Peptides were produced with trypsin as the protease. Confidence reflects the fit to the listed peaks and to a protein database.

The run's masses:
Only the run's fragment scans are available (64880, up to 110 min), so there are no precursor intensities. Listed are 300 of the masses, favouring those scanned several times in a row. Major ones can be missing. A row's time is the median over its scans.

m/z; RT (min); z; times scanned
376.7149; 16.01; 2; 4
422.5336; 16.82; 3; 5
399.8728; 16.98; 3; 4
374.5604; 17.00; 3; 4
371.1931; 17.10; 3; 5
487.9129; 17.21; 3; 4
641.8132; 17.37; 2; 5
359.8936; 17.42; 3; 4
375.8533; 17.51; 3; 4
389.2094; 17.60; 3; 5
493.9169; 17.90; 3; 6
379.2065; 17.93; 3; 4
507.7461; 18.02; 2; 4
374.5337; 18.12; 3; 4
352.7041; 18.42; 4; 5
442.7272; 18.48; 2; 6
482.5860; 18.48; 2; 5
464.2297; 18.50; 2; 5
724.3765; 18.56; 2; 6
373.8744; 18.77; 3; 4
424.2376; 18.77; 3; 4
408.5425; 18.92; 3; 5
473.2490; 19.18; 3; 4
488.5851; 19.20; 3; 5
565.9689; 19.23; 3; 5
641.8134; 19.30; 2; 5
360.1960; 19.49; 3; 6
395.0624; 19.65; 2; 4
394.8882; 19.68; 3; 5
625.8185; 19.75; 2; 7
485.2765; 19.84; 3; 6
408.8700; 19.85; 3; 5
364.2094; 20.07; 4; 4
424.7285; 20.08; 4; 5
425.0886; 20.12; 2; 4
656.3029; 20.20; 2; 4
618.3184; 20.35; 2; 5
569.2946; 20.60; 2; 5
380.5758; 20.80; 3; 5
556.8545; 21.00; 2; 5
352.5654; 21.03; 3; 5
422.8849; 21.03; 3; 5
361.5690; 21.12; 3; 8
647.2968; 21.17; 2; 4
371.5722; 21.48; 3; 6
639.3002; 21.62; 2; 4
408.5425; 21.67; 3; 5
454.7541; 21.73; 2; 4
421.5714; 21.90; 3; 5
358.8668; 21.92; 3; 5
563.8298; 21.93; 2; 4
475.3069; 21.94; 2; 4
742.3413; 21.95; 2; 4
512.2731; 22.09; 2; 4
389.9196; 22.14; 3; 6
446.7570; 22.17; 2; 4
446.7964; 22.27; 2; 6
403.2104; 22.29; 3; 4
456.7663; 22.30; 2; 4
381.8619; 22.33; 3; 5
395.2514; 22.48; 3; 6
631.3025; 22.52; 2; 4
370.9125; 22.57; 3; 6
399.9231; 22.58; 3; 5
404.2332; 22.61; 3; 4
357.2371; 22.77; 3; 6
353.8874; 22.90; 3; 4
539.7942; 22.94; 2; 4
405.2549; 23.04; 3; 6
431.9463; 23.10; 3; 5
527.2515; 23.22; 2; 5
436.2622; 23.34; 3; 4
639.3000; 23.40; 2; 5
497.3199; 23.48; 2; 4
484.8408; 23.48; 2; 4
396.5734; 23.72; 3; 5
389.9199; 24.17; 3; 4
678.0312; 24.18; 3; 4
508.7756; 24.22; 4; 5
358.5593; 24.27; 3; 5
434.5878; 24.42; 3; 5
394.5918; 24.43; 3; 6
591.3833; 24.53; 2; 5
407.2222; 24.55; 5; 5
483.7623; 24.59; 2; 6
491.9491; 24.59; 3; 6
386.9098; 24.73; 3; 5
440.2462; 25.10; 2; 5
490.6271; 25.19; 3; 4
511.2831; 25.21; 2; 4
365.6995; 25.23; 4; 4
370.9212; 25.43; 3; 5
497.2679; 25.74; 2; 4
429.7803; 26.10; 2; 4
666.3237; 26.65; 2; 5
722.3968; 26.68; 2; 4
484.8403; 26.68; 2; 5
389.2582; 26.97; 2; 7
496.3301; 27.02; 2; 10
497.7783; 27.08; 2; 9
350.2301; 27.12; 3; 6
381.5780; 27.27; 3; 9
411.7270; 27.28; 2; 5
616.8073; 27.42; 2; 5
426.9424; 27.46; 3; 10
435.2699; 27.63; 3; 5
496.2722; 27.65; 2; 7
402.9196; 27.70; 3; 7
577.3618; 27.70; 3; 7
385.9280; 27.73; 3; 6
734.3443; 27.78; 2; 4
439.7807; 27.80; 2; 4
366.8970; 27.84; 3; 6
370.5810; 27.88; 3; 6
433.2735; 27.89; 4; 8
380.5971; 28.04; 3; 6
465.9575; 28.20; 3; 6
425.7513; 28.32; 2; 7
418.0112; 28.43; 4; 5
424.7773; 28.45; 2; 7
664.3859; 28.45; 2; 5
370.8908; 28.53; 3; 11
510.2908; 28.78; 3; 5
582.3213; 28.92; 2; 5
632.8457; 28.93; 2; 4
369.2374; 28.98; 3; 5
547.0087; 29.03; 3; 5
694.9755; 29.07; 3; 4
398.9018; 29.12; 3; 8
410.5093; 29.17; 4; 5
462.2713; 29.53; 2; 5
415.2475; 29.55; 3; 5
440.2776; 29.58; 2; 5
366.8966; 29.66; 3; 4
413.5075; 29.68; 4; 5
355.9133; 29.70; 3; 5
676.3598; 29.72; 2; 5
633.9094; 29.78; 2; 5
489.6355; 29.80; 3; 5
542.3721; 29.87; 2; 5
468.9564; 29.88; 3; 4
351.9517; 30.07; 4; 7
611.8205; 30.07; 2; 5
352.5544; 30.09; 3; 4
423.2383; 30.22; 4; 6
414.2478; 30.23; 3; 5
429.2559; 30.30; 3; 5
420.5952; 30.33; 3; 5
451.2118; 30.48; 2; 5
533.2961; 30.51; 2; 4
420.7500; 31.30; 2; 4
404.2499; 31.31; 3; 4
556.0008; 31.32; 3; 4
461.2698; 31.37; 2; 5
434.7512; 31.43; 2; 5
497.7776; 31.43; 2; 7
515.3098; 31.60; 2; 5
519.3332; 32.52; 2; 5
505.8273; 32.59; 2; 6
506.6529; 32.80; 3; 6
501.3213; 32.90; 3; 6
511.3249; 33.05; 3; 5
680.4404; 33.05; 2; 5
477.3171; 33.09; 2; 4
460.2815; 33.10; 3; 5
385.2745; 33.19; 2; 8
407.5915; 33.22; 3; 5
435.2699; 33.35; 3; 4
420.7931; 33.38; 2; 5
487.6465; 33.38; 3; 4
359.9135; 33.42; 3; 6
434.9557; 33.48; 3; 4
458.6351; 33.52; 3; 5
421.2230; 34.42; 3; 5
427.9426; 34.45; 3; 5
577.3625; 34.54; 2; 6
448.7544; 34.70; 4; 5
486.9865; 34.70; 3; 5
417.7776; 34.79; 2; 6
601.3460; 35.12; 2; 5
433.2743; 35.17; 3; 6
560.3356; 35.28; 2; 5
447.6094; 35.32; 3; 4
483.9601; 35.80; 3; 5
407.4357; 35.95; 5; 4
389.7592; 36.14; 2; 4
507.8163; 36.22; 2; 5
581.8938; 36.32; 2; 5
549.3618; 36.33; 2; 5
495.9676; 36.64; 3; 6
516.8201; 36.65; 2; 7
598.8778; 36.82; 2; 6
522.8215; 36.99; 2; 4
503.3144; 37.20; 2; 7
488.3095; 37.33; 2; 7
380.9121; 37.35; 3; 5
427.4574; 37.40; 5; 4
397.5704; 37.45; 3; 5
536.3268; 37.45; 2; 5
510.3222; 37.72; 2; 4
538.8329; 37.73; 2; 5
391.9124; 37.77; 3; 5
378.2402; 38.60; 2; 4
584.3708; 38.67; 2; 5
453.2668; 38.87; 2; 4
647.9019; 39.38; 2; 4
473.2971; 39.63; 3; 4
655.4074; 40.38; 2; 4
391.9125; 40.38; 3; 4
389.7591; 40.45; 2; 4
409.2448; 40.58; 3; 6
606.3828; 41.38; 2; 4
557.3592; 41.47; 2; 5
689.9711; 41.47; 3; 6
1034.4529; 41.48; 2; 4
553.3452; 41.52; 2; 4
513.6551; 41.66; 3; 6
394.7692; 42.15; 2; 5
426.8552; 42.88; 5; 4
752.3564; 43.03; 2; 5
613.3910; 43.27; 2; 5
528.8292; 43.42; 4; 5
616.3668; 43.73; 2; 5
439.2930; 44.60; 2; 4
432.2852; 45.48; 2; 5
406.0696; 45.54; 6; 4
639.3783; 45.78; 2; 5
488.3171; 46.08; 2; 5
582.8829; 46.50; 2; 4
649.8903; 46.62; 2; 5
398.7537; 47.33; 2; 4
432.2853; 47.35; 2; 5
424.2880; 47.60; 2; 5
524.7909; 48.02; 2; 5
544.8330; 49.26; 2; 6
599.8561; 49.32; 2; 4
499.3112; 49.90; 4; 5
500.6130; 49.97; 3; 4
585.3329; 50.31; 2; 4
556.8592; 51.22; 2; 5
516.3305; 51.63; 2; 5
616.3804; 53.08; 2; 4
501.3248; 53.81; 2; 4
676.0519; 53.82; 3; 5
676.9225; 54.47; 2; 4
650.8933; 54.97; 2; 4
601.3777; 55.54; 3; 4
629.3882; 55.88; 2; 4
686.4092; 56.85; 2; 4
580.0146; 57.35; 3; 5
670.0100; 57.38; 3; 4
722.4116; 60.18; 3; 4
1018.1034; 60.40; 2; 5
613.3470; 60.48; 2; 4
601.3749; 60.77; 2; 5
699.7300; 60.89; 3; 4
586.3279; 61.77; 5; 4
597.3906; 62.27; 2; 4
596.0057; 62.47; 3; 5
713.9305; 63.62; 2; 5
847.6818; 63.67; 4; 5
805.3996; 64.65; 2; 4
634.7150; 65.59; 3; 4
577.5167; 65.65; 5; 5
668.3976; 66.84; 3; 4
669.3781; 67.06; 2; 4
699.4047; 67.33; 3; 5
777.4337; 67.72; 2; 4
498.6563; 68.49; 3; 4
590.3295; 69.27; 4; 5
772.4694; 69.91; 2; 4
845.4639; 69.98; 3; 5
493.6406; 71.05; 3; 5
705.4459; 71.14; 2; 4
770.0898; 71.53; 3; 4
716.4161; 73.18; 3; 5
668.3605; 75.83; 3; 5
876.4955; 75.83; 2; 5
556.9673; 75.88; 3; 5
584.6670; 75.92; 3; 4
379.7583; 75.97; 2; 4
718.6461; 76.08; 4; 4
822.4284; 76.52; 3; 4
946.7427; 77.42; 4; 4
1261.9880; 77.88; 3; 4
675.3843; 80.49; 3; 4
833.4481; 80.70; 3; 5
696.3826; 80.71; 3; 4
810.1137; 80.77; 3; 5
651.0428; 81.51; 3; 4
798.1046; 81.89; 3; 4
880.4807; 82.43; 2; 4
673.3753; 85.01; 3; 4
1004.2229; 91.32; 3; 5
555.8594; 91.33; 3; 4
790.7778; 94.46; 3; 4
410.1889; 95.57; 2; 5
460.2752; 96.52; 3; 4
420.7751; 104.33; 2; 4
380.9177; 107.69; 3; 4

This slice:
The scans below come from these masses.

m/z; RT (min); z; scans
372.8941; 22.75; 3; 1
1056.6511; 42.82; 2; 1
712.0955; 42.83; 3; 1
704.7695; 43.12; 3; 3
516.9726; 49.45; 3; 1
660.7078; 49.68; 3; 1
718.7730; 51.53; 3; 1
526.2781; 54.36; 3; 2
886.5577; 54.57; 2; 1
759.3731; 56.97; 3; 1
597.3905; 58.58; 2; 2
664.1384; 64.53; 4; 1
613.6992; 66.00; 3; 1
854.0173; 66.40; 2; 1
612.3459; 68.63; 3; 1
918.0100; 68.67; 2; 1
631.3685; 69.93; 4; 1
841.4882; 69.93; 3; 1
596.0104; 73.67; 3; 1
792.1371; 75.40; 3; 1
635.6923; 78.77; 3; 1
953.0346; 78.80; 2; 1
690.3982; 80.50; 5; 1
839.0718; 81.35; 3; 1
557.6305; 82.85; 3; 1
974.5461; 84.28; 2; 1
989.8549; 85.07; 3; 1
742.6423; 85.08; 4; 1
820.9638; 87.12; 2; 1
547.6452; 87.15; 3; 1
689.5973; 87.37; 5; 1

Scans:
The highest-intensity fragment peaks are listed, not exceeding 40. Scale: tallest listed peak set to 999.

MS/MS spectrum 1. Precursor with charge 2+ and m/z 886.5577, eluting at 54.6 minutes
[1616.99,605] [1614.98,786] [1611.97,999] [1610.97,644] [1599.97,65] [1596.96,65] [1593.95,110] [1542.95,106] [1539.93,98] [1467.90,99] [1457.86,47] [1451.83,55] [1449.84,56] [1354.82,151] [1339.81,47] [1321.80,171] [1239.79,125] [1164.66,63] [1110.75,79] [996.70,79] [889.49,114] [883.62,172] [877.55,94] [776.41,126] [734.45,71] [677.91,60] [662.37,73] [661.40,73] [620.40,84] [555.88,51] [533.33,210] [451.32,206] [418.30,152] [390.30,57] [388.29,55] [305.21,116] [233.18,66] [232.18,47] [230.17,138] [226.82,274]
Top candidate: (+304.21)-LDENLK(+304.21)K(+304.21), 99%
Fragment annotation:
mz,ion
305.21,tag ion
390.30,a1+
418.30,b1+
451.32,y1+
533.33,b2+
555.88,y4++
620.40,y5++
661.40,b6++
662.37,b3+
677.91,y6++
776.41,b4+
877.55,prec-H2O++
883.62,y2+
889.49,b5+
996.70,y3+
1110.75,y4+
1239.79,y5+
1321.80,b6+
1354.82,y6+

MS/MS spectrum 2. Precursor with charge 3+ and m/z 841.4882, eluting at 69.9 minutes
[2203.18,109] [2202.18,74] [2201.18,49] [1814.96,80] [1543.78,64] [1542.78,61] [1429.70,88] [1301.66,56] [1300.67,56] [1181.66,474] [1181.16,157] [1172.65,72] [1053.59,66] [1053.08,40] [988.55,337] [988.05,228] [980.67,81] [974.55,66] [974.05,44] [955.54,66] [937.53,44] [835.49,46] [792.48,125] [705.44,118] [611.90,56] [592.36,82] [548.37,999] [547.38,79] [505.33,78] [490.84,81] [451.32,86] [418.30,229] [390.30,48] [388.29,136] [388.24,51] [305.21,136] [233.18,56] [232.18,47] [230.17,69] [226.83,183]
Top candidate: (+304.21)-LSSLSYSEEELK(+304.21)PK(+304.21), 99%
Fragment annotation:
mz,ion
305.21,tag ion
390.30,a1+
418.30,b1+
451.32,y1+
490.84,y3++
505.33,b2+
547.38,y4++
548.37,y2+
592.36,b3+
611.90,y5++
705.44,b4+
792.48,b5+
835.49,prec-H2O+++
937.53,b6-H2O+
955.54,b6+
980.67,y3+
988.05,b12++
988.55,b12++ M+1
1053.08,y13++
1053.59,y13++ M+1
1429.70,b10+
1542.78,b11+
1543.78,b11+ M+1

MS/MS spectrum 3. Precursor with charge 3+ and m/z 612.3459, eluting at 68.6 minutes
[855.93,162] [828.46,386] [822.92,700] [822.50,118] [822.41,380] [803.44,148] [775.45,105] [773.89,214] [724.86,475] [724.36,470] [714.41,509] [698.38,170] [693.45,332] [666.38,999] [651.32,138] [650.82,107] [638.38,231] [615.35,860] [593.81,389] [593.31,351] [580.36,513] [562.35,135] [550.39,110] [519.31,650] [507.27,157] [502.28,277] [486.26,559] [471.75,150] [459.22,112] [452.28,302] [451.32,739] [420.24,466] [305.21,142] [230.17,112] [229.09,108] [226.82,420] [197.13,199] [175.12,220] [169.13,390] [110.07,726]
Top candidate: (+304.21)-FYVNNAELEK(+304.21), 99%
Fragment annotation:
mz,ion
305.21,tag ion
451.32,y1+
452.28,b1+
562.35,y2-H2O+
580.36,y2+
615.35,b2+
693.45,y3+
714.41,b3+
822.50,y4+
828.46,b4+

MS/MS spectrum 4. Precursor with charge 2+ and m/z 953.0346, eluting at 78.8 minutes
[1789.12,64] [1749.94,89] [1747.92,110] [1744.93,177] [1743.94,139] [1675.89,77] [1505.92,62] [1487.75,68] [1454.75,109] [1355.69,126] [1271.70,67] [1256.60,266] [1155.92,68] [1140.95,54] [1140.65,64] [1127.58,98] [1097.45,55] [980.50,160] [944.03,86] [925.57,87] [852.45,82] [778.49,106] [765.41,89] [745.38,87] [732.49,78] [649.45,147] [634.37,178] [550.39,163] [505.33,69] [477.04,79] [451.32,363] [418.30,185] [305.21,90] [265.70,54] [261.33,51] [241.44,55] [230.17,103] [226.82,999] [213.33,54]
Top candidate: (+304.21)-LSEMSQFEVVK(+304.21), 99%
Fragment annotation:
mz,ion
305.21,tag ion
418.30,b1+
451.32,y1+
505.33,b2+
550.39,y2+
634.37,b3+
649.45,y3+
765.41,b4+
778.49,y4+
852.45,b5+
925.57,y5+
944.03,prec-H2O++
980.50,b6+
1127.58,b7+
1140.65,y7+
1256.60,b8+
1271.70,y8+
1355.69,b9+
1454.75,b10+
1487.75,y10+

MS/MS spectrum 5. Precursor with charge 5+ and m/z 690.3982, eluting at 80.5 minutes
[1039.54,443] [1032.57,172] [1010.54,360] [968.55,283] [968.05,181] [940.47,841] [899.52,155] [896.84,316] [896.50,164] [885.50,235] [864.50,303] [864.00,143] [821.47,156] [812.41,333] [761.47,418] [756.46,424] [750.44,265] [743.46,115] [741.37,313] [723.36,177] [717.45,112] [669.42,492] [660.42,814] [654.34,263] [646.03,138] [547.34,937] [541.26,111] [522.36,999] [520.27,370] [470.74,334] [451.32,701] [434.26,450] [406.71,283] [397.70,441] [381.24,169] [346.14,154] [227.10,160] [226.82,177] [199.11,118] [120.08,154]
Top candidate: (+304.21)-EILTPETNVLVHANLGK(+304.21)PEDFAK(+304.21), 99%
Fragment annotation:
mz,ion
120.08,immonium F
199.11,int TP
227.10,int PE
434.26,b1+
451.32,y1+
522.36,y2+
541.26,int PETNV
547.34,b2+
660.42,b3+
669.42,y3+
743.46,b4-H2O+
750.44,y8++
761.47,b4+
864.00,y10++
896.50,y19+++
896.84,y19+++ M+1
899.52,y11++
968.05,y12++
968.55,y12++ M+1
1010.54,y6+
Likely interfering peptide: (+304.21)-YADSAQVFESFAK(+304.21) (3+), giving b3+ 654.34, b4+ 741.37, y4+ 756.46, b5+ 812.41, y5+ 885.50, b6+ 940.47, y6+ 1032.57, b7+ 1039.54

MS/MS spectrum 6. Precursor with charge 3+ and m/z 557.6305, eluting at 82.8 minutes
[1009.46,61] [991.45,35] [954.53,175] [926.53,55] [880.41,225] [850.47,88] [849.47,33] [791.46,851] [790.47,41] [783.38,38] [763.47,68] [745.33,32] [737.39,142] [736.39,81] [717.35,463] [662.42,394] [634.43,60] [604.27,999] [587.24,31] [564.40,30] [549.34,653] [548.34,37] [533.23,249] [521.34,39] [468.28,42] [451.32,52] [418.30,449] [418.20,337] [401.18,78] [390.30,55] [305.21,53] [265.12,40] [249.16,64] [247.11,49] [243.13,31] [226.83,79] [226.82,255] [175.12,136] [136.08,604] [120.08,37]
Top candidate: (+304.21)-LMLEYIADNER, 99%
Fragment annotation:
mz,ion
136.08,immonium Y
175.12,y1+
243.13,int LE
305.21,tag ion
390.30,a1+
401.18,y3-NH3+
418.20,y3+
418.30,b1+
521.34,a2+
533.23,y4+
549.34,b2+
587.24,y5-NH3+
604.27,y5+
634.43,a3+
662.42,b3+
717.35,y6+
763.47,a4+
791.46,b4+
880.41,y7+
926.53,a5+
954.53,b5+
991.45,y8-H2O+
1009.46,y8+

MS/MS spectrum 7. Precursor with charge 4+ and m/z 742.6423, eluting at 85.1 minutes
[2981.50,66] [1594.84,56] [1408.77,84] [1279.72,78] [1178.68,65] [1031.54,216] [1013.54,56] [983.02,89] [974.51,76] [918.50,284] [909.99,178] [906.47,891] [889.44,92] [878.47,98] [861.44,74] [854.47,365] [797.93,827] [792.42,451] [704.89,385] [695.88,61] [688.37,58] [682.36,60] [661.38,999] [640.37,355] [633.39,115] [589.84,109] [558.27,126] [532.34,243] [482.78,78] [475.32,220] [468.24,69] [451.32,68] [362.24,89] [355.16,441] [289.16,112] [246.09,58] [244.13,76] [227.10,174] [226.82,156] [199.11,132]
Top candidate: (+304.21)-GLGEMNPEQLWETTLNK(+304.21)ENR, 99%
Fragment annotation:
mz,ion
199.11,int PE-CO
227.10,int PE
246.09,int MN
289.16,y2+
355.16,int PEQ
362.24,b1+
468.24,int PEQL
475.32,b2+
482.78,y5++
532.34,b3+
589.84,y7++
633.39,a4+
640.37,y8++
661.38,b4+
695.88,y9-H2O++
704.89,y9++
792.42,b5+
797.93,y10++
854.47,y11++
878.47,a6+
889.44,b6-NH3+
906.47,b6+
909.99,y12-NH3++
918.50,y12++
974.51,y13-NH3++
983.02,y13++
1031.54,y14++
1178.68,y7+
1279.72,y8+
1408.77,y9+
1594.84,y10+

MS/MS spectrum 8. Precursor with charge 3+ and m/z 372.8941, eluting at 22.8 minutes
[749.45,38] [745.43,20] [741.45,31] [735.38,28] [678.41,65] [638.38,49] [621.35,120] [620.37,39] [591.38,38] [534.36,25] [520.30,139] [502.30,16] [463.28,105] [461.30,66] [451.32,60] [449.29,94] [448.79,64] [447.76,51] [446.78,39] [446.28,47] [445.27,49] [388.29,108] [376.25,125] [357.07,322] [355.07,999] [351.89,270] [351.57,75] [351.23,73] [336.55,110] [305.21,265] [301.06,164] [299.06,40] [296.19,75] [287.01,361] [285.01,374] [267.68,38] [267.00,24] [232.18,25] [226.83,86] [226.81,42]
Top candidate: unidentified

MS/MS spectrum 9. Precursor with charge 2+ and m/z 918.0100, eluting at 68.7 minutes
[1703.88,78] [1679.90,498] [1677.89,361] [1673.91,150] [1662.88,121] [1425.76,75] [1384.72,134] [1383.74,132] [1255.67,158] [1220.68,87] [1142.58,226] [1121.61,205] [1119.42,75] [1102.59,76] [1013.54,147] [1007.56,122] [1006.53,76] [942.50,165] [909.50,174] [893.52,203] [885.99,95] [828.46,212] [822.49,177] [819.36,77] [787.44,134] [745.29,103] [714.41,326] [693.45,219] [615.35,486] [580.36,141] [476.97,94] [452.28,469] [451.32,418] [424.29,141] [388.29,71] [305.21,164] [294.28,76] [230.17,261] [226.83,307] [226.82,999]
Same neutral mass as scan 3, at another charge and at about the same time. Shared peaks include that scan's b1+, b2+, b3+, b4+, y1+, y2+, y3+ and y4+.
Top candidate: (+304.21)-FYVNNAELEK(+304.21), 99%
Fragment annotation:
mz,ion
305.21,tag ion
424.29,a1+
451.32,y1+
452.28,b1+
580.36,y2+
615.35,b2+
693.45,y3+
714.41,b3+
822.49,y4+
828.46,b4+
893.52,y5+
909.50,prec-NH3++
942.50,b5+
1007.56,y6+
1013.54,b6+
1121.61,y7+
1142.58,b7+
1220.68,y8+
1255.67,b8+
1383.74,y9+
1384.72,b9+

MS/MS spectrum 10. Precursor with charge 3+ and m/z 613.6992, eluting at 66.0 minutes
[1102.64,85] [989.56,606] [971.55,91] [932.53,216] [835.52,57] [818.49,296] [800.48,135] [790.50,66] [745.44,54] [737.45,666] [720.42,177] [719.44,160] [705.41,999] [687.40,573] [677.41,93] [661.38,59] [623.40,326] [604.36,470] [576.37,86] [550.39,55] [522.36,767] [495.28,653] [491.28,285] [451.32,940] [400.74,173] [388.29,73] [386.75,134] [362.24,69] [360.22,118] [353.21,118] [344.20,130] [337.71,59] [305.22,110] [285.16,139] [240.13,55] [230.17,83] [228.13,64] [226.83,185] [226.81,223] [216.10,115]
Top candidate: (+304.21)-GELTLNGINTAK(+304.21), 99%
Fragment annotation:
mz,ion
216.10,int NT
228.13,int LN
285.16,int LNG
305.22,tag ion
360.22,y4-H2O++
362.24,b1+
451.32,y1+
491.28,b2+
522.36,y2+
576.37,a3+
604.36,b3+
623.40,y3+
677.41,a4+
687.40,b4-H2O+
705.41,b4+
719.44,y4-H2O+
720.42,y4-NH3+
737.45,y4+
790.50,a5+
800.48,b5-H2O+
818.49,b5+
932.53,b6+
971.55,b7-H2O+
989.56,b7+
1102.64,b8+

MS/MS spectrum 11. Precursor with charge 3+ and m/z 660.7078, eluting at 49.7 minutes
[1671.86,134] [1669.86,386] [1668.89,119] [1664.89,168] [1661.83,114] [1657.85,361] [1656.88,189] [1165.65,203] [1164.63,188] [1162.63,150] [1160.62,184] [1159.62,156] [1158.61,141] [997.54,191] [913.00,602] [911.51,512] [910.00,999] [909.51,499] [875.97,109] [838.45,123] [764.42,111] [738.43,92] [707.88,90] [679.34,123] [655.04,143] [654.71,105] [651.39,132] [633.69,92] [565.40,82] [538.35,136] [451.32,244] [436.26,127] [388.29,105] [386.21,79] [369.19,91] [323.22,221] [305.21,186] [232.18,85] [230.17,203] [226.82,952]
Top candidate: (+304.21)-MQDMK(+304.21)AESK(+304.21), 90%
Fragment annotation:
mz,ion
305.21,tag ion
436.26,b1+
451.32,y1+
538.35,y2+
651.39,y6++
654.71,prec-H2O+++
655.04,prec-H2O+++ M+1
679.34,b3+
738.43,y4+
764.42,y8-NH3++

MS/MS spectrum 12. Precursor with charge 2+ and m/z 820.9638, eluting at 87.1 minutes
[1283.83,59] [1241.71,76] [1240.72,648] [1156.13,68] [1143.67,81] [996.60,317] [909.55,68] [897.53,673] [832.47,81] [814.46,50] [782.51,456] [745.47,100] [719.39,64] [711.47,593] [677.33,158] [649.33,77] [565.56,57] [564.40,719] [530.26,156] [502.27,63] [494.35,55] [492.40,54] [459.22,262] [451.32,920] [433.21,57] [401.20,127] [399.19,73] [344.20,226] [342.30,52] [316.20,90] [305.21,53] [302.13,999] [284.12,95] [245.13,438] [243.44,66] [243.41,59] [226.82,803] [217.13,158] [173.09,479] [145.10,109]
Top candidate: TAEVPFVDAFIK(+304.21), 99%
Fragment annotation:
mz,ion
145.10,a2+
173.09,b2+
217.13,int PF-CO
245.13,int PF
284.12,b3-H2O+
302.13,b3+
305.21,tag ion
344.20,int VPF
401.20,b4+
433.21,int FVDA
451.32,y1+
459.22,int PFVD
530.26,int PFVDA
564.40,y2+
677.33,int PFVDAF
711.47,y3+
782.51,y4+
897.53,y5+
996.60,y6+
1143.67,y7+
1240.72,y8+

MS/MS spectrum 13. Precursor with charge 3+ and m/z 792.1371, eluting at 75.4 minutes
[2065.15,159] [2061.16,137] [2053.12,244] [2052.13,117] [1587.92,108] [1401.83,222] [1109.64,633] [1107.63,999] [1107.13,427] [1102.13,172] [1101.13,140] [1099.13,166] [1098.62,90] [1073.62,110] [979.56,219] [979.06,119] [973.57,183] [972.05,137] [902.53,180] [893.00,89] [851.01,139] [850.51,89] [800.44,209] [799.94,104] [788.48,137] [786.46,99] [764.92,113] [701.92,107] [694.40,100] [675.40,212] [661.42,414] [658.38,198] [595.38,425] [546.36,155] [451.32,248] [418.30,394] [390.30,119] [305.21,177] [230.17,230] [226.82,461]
Top candidate: (+304.21)-LQELNAPDIIIRNEK(+304.21), 99%
Fragment annotation:
mz,ion
305.21,tag ion
390.30,a1+
418.30,b1+
451.32,y1+
546.36,b2+
595.38,y7++
658.38,b3-NH3+
675.40,b3+
694.40,y3+
786.46,prec-NH3+++
788.48,b4+
850.51,y4+
902.53,b5+
973.57,b6+
979.06,y14++
979.56,y14++ M+1
1401.83,y9+

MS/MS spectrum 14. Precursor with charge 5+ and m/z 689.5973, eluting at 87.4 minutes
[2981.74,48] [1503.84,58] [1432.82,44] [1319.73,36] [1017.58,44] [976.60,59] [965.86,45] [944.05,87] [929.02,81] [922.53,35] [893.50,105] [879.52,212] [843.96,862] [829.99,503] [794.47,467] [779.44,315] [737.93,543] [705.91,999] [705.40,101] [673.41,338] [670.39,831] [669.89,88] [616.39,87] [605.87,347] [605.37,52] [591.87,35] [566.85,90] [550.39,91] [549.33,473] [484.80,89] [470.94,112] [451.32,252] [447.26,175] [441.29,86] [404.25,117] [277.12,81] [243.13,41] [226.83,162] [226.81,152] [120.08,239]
Top candidate: (+304.21)-SGK(+304.21)SELEAFEVALENVRPTVEVK(+304.21), 99%
Fragment annotation:
mz,ion
120.08,immonium F
243.13,int EL
277.12,int FE
441.29,b3++
451.32,y1+
484.80,b4++
549.33,b5++
550.39,y2+
566.85,y7++
605.87,b6++
616.39,y8++
670.39,b7++
673.41,y9++
705.91,b8++
737.93,y10++
779.44,b9++
794.47,y11++
829.99,y12++
843.96,b10++
879.52,y13++
893.50,b11++
929.02,b12++
944.05,y14++
976.60,y6+
1017.58,y15++

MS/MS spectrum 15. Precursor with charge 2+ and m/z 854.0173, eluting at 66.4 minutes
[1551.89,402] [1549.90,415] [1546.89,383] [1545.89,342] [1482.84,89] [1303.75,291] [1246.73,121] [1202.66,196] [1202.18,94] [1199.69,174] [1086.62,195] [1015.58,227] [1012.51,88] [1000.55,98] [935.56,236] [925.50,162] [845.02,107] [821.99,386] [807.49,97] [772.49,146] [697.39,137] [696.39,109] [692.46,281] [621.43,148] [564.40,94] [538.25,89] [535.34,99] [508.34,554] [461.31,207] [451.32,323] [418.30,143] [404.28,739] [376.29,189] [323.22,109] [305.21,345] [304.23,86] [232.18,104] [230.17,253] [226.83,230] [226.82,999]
Top candidate: (+304.21)-VGPTLGADAIGK(+304.21), 99%
Fragment annotation:
mz,ion
305.21,tag ion
376.29,a1+
404.28,b1+
451.32,y1+
461.31,b2+
508.34,y2+
621.43,y3+
692.46,y4+
772.49,b5+
807.49,y5+
845.02,prec-H2O++
935.56,y7+
1015.58,b8+
1086.62,b9+
1199.69,b10+
1246.73,y10+
1303.75,y11+

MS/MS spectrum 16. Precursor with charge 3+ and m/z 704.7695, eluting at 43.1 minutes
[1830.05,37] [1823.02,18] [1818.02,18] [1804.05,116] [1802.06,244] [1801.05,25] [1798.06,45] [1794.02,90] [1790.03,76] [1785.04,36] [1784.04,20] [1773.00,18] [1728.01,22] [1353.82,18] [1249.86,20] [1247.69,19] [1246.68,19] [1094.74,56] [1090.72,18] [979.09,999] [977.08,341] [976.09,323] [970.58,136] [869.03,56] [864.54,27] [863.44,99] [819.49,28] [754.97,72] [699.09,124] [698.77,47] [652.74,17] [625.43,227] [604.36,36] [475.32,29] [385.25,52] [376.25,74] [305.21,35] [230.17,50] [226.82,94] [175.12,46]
Top candidate: (+304.21)-AVESGDK(+304.21)K(+304.21)PLR, 99%
Fragment annotation:
mz,ion
175.12,y1+
305.21,tag ion
376.25,b1+
385.25,y3+
475.32,b2+
604.36,b3+
625.43,y5++
698.77,prec-H2O+++
699.09,prec-NH3+++
754.97,y8++
819.49,y9++
863.44,b6+
869.03,y10++
1249.86,y5+

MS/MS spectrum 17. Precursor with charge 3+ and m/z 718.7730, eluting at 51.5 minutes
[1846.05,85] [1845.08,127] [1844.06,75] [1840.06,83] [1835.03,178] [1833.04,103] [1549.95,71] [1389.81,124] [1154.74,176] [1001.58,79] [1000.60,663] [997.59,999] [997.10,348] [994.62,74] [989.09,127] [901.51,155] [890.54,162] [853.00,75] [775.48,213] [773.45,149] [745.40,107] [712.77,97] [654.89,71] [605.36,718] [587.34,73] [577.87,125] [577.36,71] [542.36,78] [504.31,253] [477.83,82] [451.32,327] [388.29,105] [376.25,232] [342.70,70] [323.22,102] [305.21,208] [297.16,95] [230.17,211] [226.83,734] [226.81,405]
Top candidate: (+304.21)-AGATPAQVAEAK(+304.21)K(+304.21), 99%
Fragment annotation:
mz,ion
297.16,int PAQ
305.21,tag ion
376.25,b1+
451.32,y1+
477.83,y3++
504.31,b3+
542.36,y4++
577.36,a4+
577.87,y5++
587.34,b4-H2O+
605.36,b4+
712.77,prec-H2O+++
773.45,b6+
775.48,y9++
853.00,y11-NH3++
901.51,b7+
1154.74,y5+
1549.95,y9+

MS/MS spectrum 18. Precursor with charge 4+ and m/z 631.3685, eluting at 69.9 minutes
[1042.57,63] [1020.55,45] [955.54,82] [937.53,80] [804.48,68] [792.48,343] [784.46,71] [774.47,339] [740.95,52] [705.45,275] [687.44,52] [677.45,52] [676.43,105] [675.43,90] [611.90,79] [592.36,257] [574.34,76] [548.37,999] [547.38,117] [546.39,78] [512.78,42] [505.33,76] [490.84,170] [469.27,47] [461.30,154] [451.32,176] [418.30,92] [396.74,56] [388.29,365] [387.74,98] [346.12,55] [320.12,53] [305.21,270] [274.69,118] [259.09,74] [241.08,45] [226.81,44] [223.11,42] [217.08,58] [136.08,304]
Same neutral mass as scan 2, at another charge and at about the same time. Recurring here: that scan's b4+, b5+, b6+, y1+, y2+, y3++, y4++ and y5++.
Top candidate: (+304.21)-LSSLSYSEEELK(+304.21)PK(+304.21), 99%
Fragment annotation:
mz,ion
136.08,immonium Y
217.08,int SE
241.08,int EE-H2O
259.09,int EE
274.69,y2++
305.21,tag ion
346.12,int SEE
418.30,b1+
451.32,y1+
490.84,y3++
505.33,b2+
546.39,int LK(+304.21)
547.38,y4++
548.37,y2+
592.36,b3+
611.90,y5++
675.43,int ELK(+304.21)
676.43,y6++
677.45,a4+
687.44,b4-H2O+
705.45,b4+
740.95,y7++
774.47,b5-H2O+
784.46,y8++
792.48,b5+
804.48,int EELK(+304.21)
937.53,b6-H2O+
955.54,b6+
1042.57,b7+

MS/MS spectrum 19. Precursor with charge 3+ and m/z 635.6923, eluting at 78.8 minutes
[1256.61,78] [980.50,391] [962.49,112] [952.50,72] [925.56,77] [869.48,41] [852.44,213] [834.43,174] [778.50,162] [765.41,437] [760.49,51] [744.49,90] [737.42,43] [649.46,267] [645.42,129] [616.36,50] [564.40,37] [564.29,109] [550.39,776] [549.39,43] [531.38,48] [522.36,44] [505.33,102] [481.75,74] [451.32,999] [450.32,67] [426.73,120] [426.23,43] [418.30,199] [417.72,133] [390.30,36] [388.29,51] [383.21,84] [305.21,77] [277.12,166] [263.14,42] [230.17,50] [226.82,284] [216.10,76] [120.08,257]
The same neutral mass as scan 4, in a different charge state and at about the same time. Shared peaks include scan 4's b5+, b6+, b8+, y1+, y2+, y3+, y4+ and y5+.
Top candidate: (+304.21)-LSEMSQFEVVK(+304.21), 99%
Fragment annotation:
mz,ion
120.08,immonium F
216.10,int SQ
277.12,int FE
305.21,tag ion
390.30,a1+
418.30,b1+
451.32,y1+
505.33,b2+
550.39,y2+
616.36,b3-H2O+
649.46,y3+
737.42,a4+
760.49,y4-H2O+
765.41,b4+
778.50,y4+
834.43,b5-H2O+
852.44,b5+
925.56,y5+
952.50,a6+
962.49,b6-H2O+
980.50,b6+
1256.61,b8+

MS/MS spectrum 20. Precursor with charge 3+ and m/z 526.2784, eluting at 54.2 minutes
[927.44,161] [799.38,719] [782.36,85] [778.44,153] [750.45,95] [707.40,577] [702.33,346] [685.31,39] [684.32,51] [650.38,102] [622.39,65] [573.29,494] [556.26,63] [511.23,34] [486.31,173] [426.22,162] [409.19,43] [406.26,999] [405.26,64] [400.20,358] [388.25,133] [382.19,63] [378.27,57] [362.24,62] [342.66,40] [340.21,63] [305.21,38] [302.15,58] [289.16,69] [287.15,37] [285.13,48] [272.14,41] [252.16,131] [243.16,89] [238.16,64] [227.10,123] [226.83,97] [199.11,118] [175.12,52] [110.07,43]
Top candidate: (+304.21)-TPFGAPEFHNR, 99%
Fragment annotation:
mz,ion
110.07,immonium H
175.12,y1+
199.11,int PE-CO
227.10,int PE
272.14,y2-NH3+
285.13,int FH
287.15,y4++
289.16,y2+
302.15,int PFG
305.21,tag ion
342.66,y5-H2O++
378.27,a1+
400.20,y6++
406.26,b1+
409.19,y3-NH3+
426.22,y3+
511.23,int PEFH
556.26,y4-NH3+
573.29,y4+
622.39,a3+
650.38,b3+
684.32,y5-H2O+
685.31,y5-NH3+
702.33,y5+
707.40,b4+
750.45,a5+
778.44,b5+
782.36,y6-NH3+
799.38,y6+
927.44,y8+

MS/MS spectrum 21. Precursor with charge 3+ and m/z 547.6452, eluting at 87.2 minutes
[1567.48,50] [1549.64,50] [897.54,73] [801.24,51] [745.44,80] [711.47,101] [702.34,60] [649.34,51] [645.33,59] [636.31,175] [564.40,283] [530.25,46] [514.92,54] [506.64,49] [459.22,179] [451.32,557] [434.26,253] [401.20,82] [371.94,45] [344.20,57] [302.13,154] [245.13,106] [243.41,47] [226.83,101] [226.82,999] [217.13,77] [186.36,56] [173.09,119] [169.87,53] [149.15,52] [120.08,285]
Same neutral mass as scan 12, at another charge and at about the same time. Shared peaks include that scan's b2+, b3+, b4+, y1+, y2+, y3+ and y5+.
Top candidate: TAEVPFVDAFIK(+304.21), 99%
Fragment annotation:
mz,ion
120.08,immonium F
173.09,b2+
302.13,b3+
344.20,int VPF
401.20,b4+
451.32,y1+
459.22,int PFVD
564.40,y2+
645.33,b6+
711.47,y3+
897.54,y5+

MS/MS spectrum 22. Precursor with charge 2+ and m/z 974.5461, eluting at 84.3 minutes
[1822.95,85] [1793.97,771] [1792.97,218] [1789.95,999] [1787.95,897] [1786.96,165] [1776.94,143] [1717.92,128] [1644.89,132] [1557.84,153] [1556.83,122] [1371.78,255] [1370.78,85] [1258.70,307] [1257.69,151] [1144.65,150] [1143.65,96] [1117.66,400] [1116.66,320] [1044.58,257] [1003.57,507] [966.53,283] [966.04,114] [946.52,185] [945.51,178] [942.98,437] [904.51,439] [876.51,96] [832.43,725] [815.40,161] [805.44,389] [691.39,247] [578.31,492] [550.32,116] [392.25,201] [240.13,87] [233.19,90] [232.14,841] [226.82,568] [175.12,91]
Top candidate: (+304.21)-SGEINVVIPAAVFDGR, 99%
Fragment annotation:
mz,ion
175.12,y1+
232.14,y2+
240.13,int PAA
392.25,b1+
550.32,a3+
578.31,b3+
691.39,b4+
805.44,b5+
815.40,y8-NH3+
832.43,y8+
876.51,a6+
904.51,b6+
945.51,y9+
946.52,y9+ M+1
966.04,prec-NH3++
1003.57,b7+
1044.58,y10+
1116.66,b8+
1117.66,b8+ M+1
1143.65,y11+
1257.69,y12+
1370.78,y13+
1556.83,y15+
1557.84,y15+ M+1

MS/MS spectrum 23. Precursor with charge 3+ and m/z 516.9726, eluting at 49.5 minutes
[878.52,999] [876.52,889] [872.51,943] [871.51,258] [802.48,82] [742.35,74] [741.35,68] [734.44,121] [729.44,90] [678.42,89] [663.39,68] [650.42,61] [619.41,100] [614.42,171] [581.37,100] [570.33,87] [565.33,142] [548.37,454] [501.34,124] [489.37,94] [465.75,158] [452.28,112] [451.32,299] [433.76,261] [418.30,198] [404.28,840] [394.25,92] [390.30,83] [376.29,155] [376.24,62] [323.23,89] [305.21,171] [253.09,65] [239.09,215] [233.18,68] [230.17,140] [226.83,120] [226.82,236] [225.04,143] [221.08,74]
Top candidate: (+304.21)-IM(+15.99)IHDAPK(+304.21), 99%
Fragment annotation:
mz,ion
305.21,tag ion
390.30,a1+
418.30,b1+
451.32,y1+
465.75,b5++
501.34,b2-CH4SO+
548.37,y2+
565.33,b2+
614.42,b3-CH4SO+
619.41,y3+
650.42,a3+
678.42,b3+
734.44,y4+
871.51,y5+

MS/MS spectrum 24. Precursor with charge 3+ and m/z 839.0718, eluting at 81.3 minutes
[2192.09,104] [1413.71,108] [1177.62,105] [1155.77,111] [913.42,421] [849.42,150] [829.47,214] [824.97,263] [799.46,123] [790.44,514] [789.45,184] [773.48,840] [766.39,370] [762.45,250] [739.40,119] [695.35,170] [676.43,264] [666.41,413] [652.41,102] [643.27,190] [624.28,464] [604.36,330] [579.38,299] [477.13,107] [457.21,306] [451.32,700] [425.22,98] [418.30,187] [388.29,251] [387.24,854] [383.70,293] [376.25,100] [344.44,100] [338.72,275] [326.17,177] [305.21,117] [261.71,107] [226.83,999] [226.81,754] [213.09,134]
Top candidate: (+304.21)-GM(+15.99)WAM(+15.99)PDLMADMYSQK(+304.21), 90%
Fragment annotation:
mz,ion
305.21,tag ion
326.17,int PDL
451.32,y1+
457.21,int PDLM
579.38,y2+
643.27,int PDLMAD
666.41,y3+
695.35,b3+
766.39,b4+
829.47,y4+
849.42,b5-CH4SO+
913.42,b5+

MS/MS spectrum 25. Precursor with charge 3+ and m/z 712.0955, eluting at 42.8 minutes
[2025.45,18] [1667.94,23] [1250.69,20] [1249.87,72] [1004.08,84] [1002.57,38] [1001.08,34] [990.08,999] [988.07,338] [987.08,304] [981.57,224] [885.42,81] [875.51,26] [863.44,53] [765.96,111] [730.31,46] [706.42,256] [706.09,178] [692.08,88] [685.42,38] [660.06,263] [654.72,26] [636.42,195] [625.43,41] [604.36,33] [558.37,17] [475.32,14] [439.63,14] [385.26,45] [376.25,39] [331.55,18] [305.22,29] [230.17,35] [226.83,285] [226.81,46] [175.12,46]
Compared with scan 16, this peptide measures about 21.98 Da heavier. The peaks in common include that scan's b1+, b2+, b3+, y1+, y3+, y5+ and y5++. Shifted by that mass, divided by the ion's charge: scan 16's b6+ to 885.42, y8++ to 765.96.
Top candidate: (+304.21)-AVESGDK(+304.21)K(+304.21)PLR with a sodium ion in place of a proton (+21.982 Da); the site is not settled, 90%
Fragment annotation:
mz,ion
175.12,y1+
305.22,tag ion
376.25,b1+
385.26,y3+
475.32,b2+
604.36,b3+
625.43,y5++
685.42,y6-NH3++
706.09,prec-H2O+++
706.42,prec-NH3+++
765.96,y8++
875.51,b8++
885.42,b6+
1249.87,y5+

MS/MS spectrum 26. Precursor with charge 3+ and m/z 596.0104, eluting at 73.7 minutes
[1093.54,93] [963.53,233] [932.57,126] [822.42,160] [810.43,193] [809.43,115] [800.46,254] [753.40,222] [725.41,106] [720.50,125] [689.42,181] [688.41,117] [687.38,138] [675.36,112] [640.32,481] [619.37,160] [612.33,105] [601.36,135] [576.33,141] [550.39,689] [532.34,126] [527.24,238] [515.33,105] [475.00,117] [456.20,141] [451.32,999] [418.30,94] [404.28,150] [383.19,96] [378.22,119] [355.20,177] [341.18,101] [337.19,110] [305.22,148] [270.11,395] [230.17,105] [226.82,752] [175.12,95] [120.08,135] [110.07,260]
Top candidate: HGNFALLTPDGLVK(+304.21), 99%
Fragment annotation:
mz,ion
110.07,immonium H
120.08,immonium F
270.11,int PDG
305.22,tag ion
383.19,int PDGL
451.32,y1+
456.20,b4+
527.24,b5+
550.39,y2+
612.33,a6+
640.32,b6+
720.50,y4+
725.41,a7+
753.40,b7+
932.57,y6+

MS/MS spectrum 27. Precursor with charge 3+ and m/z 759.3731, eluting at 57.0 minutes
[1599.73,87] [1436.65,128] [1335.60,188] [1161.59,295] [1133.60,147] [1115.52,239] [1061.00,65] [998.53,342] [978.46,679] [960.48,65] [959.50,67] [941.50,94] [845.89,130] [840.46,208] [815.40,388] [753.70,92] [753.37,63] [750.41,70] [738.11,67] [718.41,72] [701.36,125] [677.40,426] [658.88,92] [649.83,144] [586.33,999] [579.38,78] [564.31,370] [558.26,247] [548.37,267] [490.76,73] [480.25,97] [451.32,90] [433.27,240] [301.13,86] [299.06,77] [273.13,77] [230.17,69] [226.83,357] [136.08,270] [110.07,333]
Top candidate: (+304.21)-QMLYTGYHYNDGPSAVR, 99%
Fragment annotation:
mz,ion
110.07,immonium H
136.08,immonium Y
273.13,int YH-CO
301.13,int YH
433.27,b1+
558.26,y10++
564.31,b2+
586.33,y6+
649.83,b8++
677.40,b3+
701.36,y7+
753.37,prec-H2O+++
753.70,prec-NH3+++
815.40,y8+
840.46,b4+
845.89,b11++
941.50,b5+
978.46,y9+
998.53,b6+
1115.52,y10+
1133.60,a7+
1161.59,b7+
1335.60,y12+
1436.65,y13+
1599.73,y14+

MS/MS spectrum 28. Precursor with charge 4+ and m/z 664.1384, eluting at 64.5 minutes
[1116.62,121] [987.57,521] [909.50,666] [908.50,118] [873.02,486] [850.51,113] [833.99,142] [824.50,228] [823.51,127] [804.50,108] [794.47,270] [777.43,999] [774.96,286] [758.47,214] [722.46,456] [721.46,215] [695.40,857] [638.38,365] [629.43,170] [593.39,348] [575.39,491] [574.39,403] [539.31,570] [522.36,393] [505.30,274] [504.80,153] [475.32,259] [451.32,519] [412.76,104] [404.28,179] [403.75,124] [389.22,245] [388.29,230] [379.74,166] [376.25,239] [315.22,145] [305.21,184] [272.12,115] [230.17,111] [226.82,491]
Top candidate: (+304.21)-AYVGVDPVK(+304.21)EPIPVRPTAH, 99%
Fragment annotation:
mz,ion
272.12,int GVD
305.21,tag ion
376.25,b1+
389.22,y7++
539.31,b2+
629.43,int PVK(+304.21)
638.38,b3+
695.40,b4+
758.47,int PVK(+304.21)E
774.96,y11++
777.43,y7+
794.47,b5+
824.50,y12++
833.99,b10++
873.02,y13++
909.50,b6+
987.57,y9+
1116.62,y10+

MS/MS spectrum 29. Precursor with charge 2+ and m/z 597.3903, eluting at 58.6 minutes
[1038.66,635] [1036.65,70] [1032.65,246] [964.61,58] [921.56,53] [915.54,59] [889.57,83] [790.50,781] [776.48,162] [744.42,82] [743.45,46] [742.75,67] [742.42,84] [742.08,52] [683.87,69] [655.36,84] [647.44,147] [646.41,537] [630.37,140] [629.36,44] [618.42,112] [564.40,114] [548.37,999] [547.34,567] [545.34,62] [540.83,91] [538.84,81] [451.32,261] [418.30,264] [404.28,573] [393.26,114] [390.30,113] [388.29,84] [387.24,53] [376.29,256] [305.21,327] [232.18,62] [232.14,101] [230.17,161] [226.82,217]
Top candidate: unknown

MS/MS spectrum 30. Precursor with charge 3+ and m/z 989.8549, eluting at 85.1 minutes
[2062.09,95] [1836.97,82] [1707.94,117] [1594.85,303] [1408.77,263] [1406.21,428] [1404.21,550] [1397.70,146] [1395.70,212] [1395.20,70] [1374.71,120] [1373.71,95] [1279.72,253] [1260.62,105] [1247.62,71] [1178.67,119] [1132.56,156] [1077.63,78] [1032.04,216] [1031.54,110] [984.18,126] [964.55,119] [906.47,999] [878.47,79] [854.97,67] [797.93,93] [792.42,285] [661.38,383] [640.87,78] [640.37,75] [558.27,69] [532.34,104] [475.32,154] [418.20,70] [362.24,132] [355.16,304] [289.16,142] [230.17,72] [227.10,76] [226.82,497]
Same neutral mass as scan 7, at another charge and at about the same time. The peaks in common include scan 7's y2+, y7+, y8+, y8++, y9+, y10+, y10++ and y14++.
Top candidate: (+304.21)-GLGEMNPEQLWETTLNK(+304.21)ENR, 99%
Fragment annotation:
mz,ion
227.10,int PE
289.16,y2+
355.16,int PEQ
362.24,b1+
418.20,y3+
475.32,b2+
532.34,b3+
640.37,y8++
640.87,y8++ M+1
661.38,b4+
792.42,b5+
797.93,y10++
878.47,a6+
906.47,b6+
964.55,y5+
984.18,prec-NH3+++
1031.54,y14++
1032.04,y14++ M+1
1077.63,y6+
1132.56,b8+
1178.67,y7+
1260.62,b9+
1279.72,y8+
1373.71,b10+
1374.71,b10+ M+1
1408.77,y9+
1594.85,y10+
1707.94,y11+
2062.09,y14+

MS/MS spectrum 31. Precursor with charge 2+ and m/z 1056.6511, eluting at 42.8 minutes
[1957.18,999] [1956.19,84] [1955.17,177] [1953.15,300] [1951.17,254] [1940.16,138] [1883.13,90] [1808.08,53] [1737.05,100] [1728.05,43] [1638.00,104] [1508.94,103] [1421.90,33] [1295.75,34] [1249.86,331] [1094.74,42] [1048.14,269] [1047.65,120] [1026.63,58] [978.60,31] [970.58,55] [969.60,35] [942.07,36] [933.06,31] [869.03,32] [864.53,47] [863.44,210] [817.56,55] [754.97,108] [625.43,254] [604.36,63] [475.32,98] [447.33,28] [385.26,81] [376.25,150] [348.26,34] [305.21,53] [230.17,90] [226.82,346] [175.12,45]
The same neutral mass as scan 16, at another charge and at about the same time. The peaks in common include that scan's b3+, b6+, y1+, y3+, y5+, y5++, y8++ and y10++.
Top candidate: (+304.21)-AVESGDK(+304.21)K(+304.21)PLR, 99%
Fragment annotation:
mz,ion
175.12,y1+
305.21,tag ion
348.26,a1+
376.25,b1+
385.26,y3+
447.33,a2+
475.32,b2+
604.36,b3+
625.43,y5++
754.97,y8++
817.56,y4+
863.44,b6+
864.53,b8++
869.03,y10++
969.60,b10++
1047.65,prec-H2O++
1048.14,prec-NH3++
1249.86,y5+
1295.75,b7+
1421.90,y7+
1508.94,y8+
1638.00,y9+
1728.05,b8+
1737.05,y10+
1808.08,b9-NH3+

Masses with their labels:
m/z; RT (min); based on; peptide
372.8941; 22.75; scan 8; no label
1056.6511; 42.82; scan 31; (+304.21)-AVESGDK(+304.21)K(+304.21)PLR
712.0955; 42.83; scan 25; (+304.21)-AVESGDK(+304.21)K(+304.21)PLR with a sodium ion in place of a proton (+21.982 Da); the site is not settled
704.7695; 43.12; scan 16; (+304.21)-AVESGDK(+304.21)K(+304.21)PLR
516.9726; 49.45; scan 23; (+304.21)-IM(+15.99)IHDAPK(+304.21)
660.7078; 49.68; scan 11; (+304.21)-MQDMK(+304.21)AESK(+304.21)
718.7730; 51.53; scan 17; (+304.21)-AGATPAQVAEAK(+304.21)K(+304.21)
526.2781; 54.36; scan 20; (+304.21)-TPFGAPEFHNR
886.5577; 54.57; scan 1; (+304.21)-LDENLK(+304.21)K(+304.21)
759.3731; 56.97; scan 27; (+304.21)-QMLYTGYHYNDGPSAVR
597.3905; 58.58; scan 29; no label
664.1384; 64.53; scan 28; (+304.21)-AYVGVDPVK(+304.21)EPIPVRPTAH
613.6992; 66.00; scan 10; (+304.21)-GELTLNGINTAK(+304.21)
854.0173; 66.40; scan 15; (+304.21)-VGPTLGADAIGK(+304.21)
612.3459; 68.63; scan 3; (+304.21)-FYVNNAELEK(+304.21)
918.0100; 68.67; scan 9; (+304.21)-FYVNNAELEK(+304.21)
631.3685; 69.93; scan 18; (+304.21)-LSSLSYSEEELK(+304.21)PK(+304.21)
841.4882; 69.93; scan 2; (+304.21)-LSSLSYSEEELK(+304.21)PK(+304.21)
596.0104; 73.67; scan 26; HGNFALLTPDGLVK(+304.21)
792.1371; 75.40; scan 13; (+304.21)-LQELNAPDIIIRNEK(+304.21)
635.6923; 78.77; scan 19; (+304.21)-LSEMSQFEVVK(+304.21)
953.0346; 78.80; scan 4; (+304.21)-LSEMSQFEVVK(+304.21)
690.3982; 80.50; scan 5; (+304.21)-EILTPETNVLVHANLGK(+304.21)PEDFAK(+304.21)
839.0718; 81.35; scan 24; (+304.21)-GM(+15.99)WAM(+15.99)PDLMADMYSQK(+304.21)
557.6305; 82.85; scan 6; (+304.21)-LMLEYIADNER
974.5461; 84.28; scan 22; (+304.21)-SGEINVVIPAAVFDGR
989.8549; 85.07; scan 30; (+304.21)-GLGEMNPEQLWETTLNK(+304.21)ENR
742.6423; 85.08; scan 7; (+304.21)-GLGEMNPEQLWETTLNK(+304.21)ENR
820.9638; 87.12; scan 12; TAEVPFVDAFIK(+304.21)
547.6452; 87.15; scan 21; TAEVPFVDAFIK(+304.21)
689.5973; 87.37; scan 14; (+304.21)-SGK(+304.21)SELEAFEVALENVRPTVEVK(+304.21)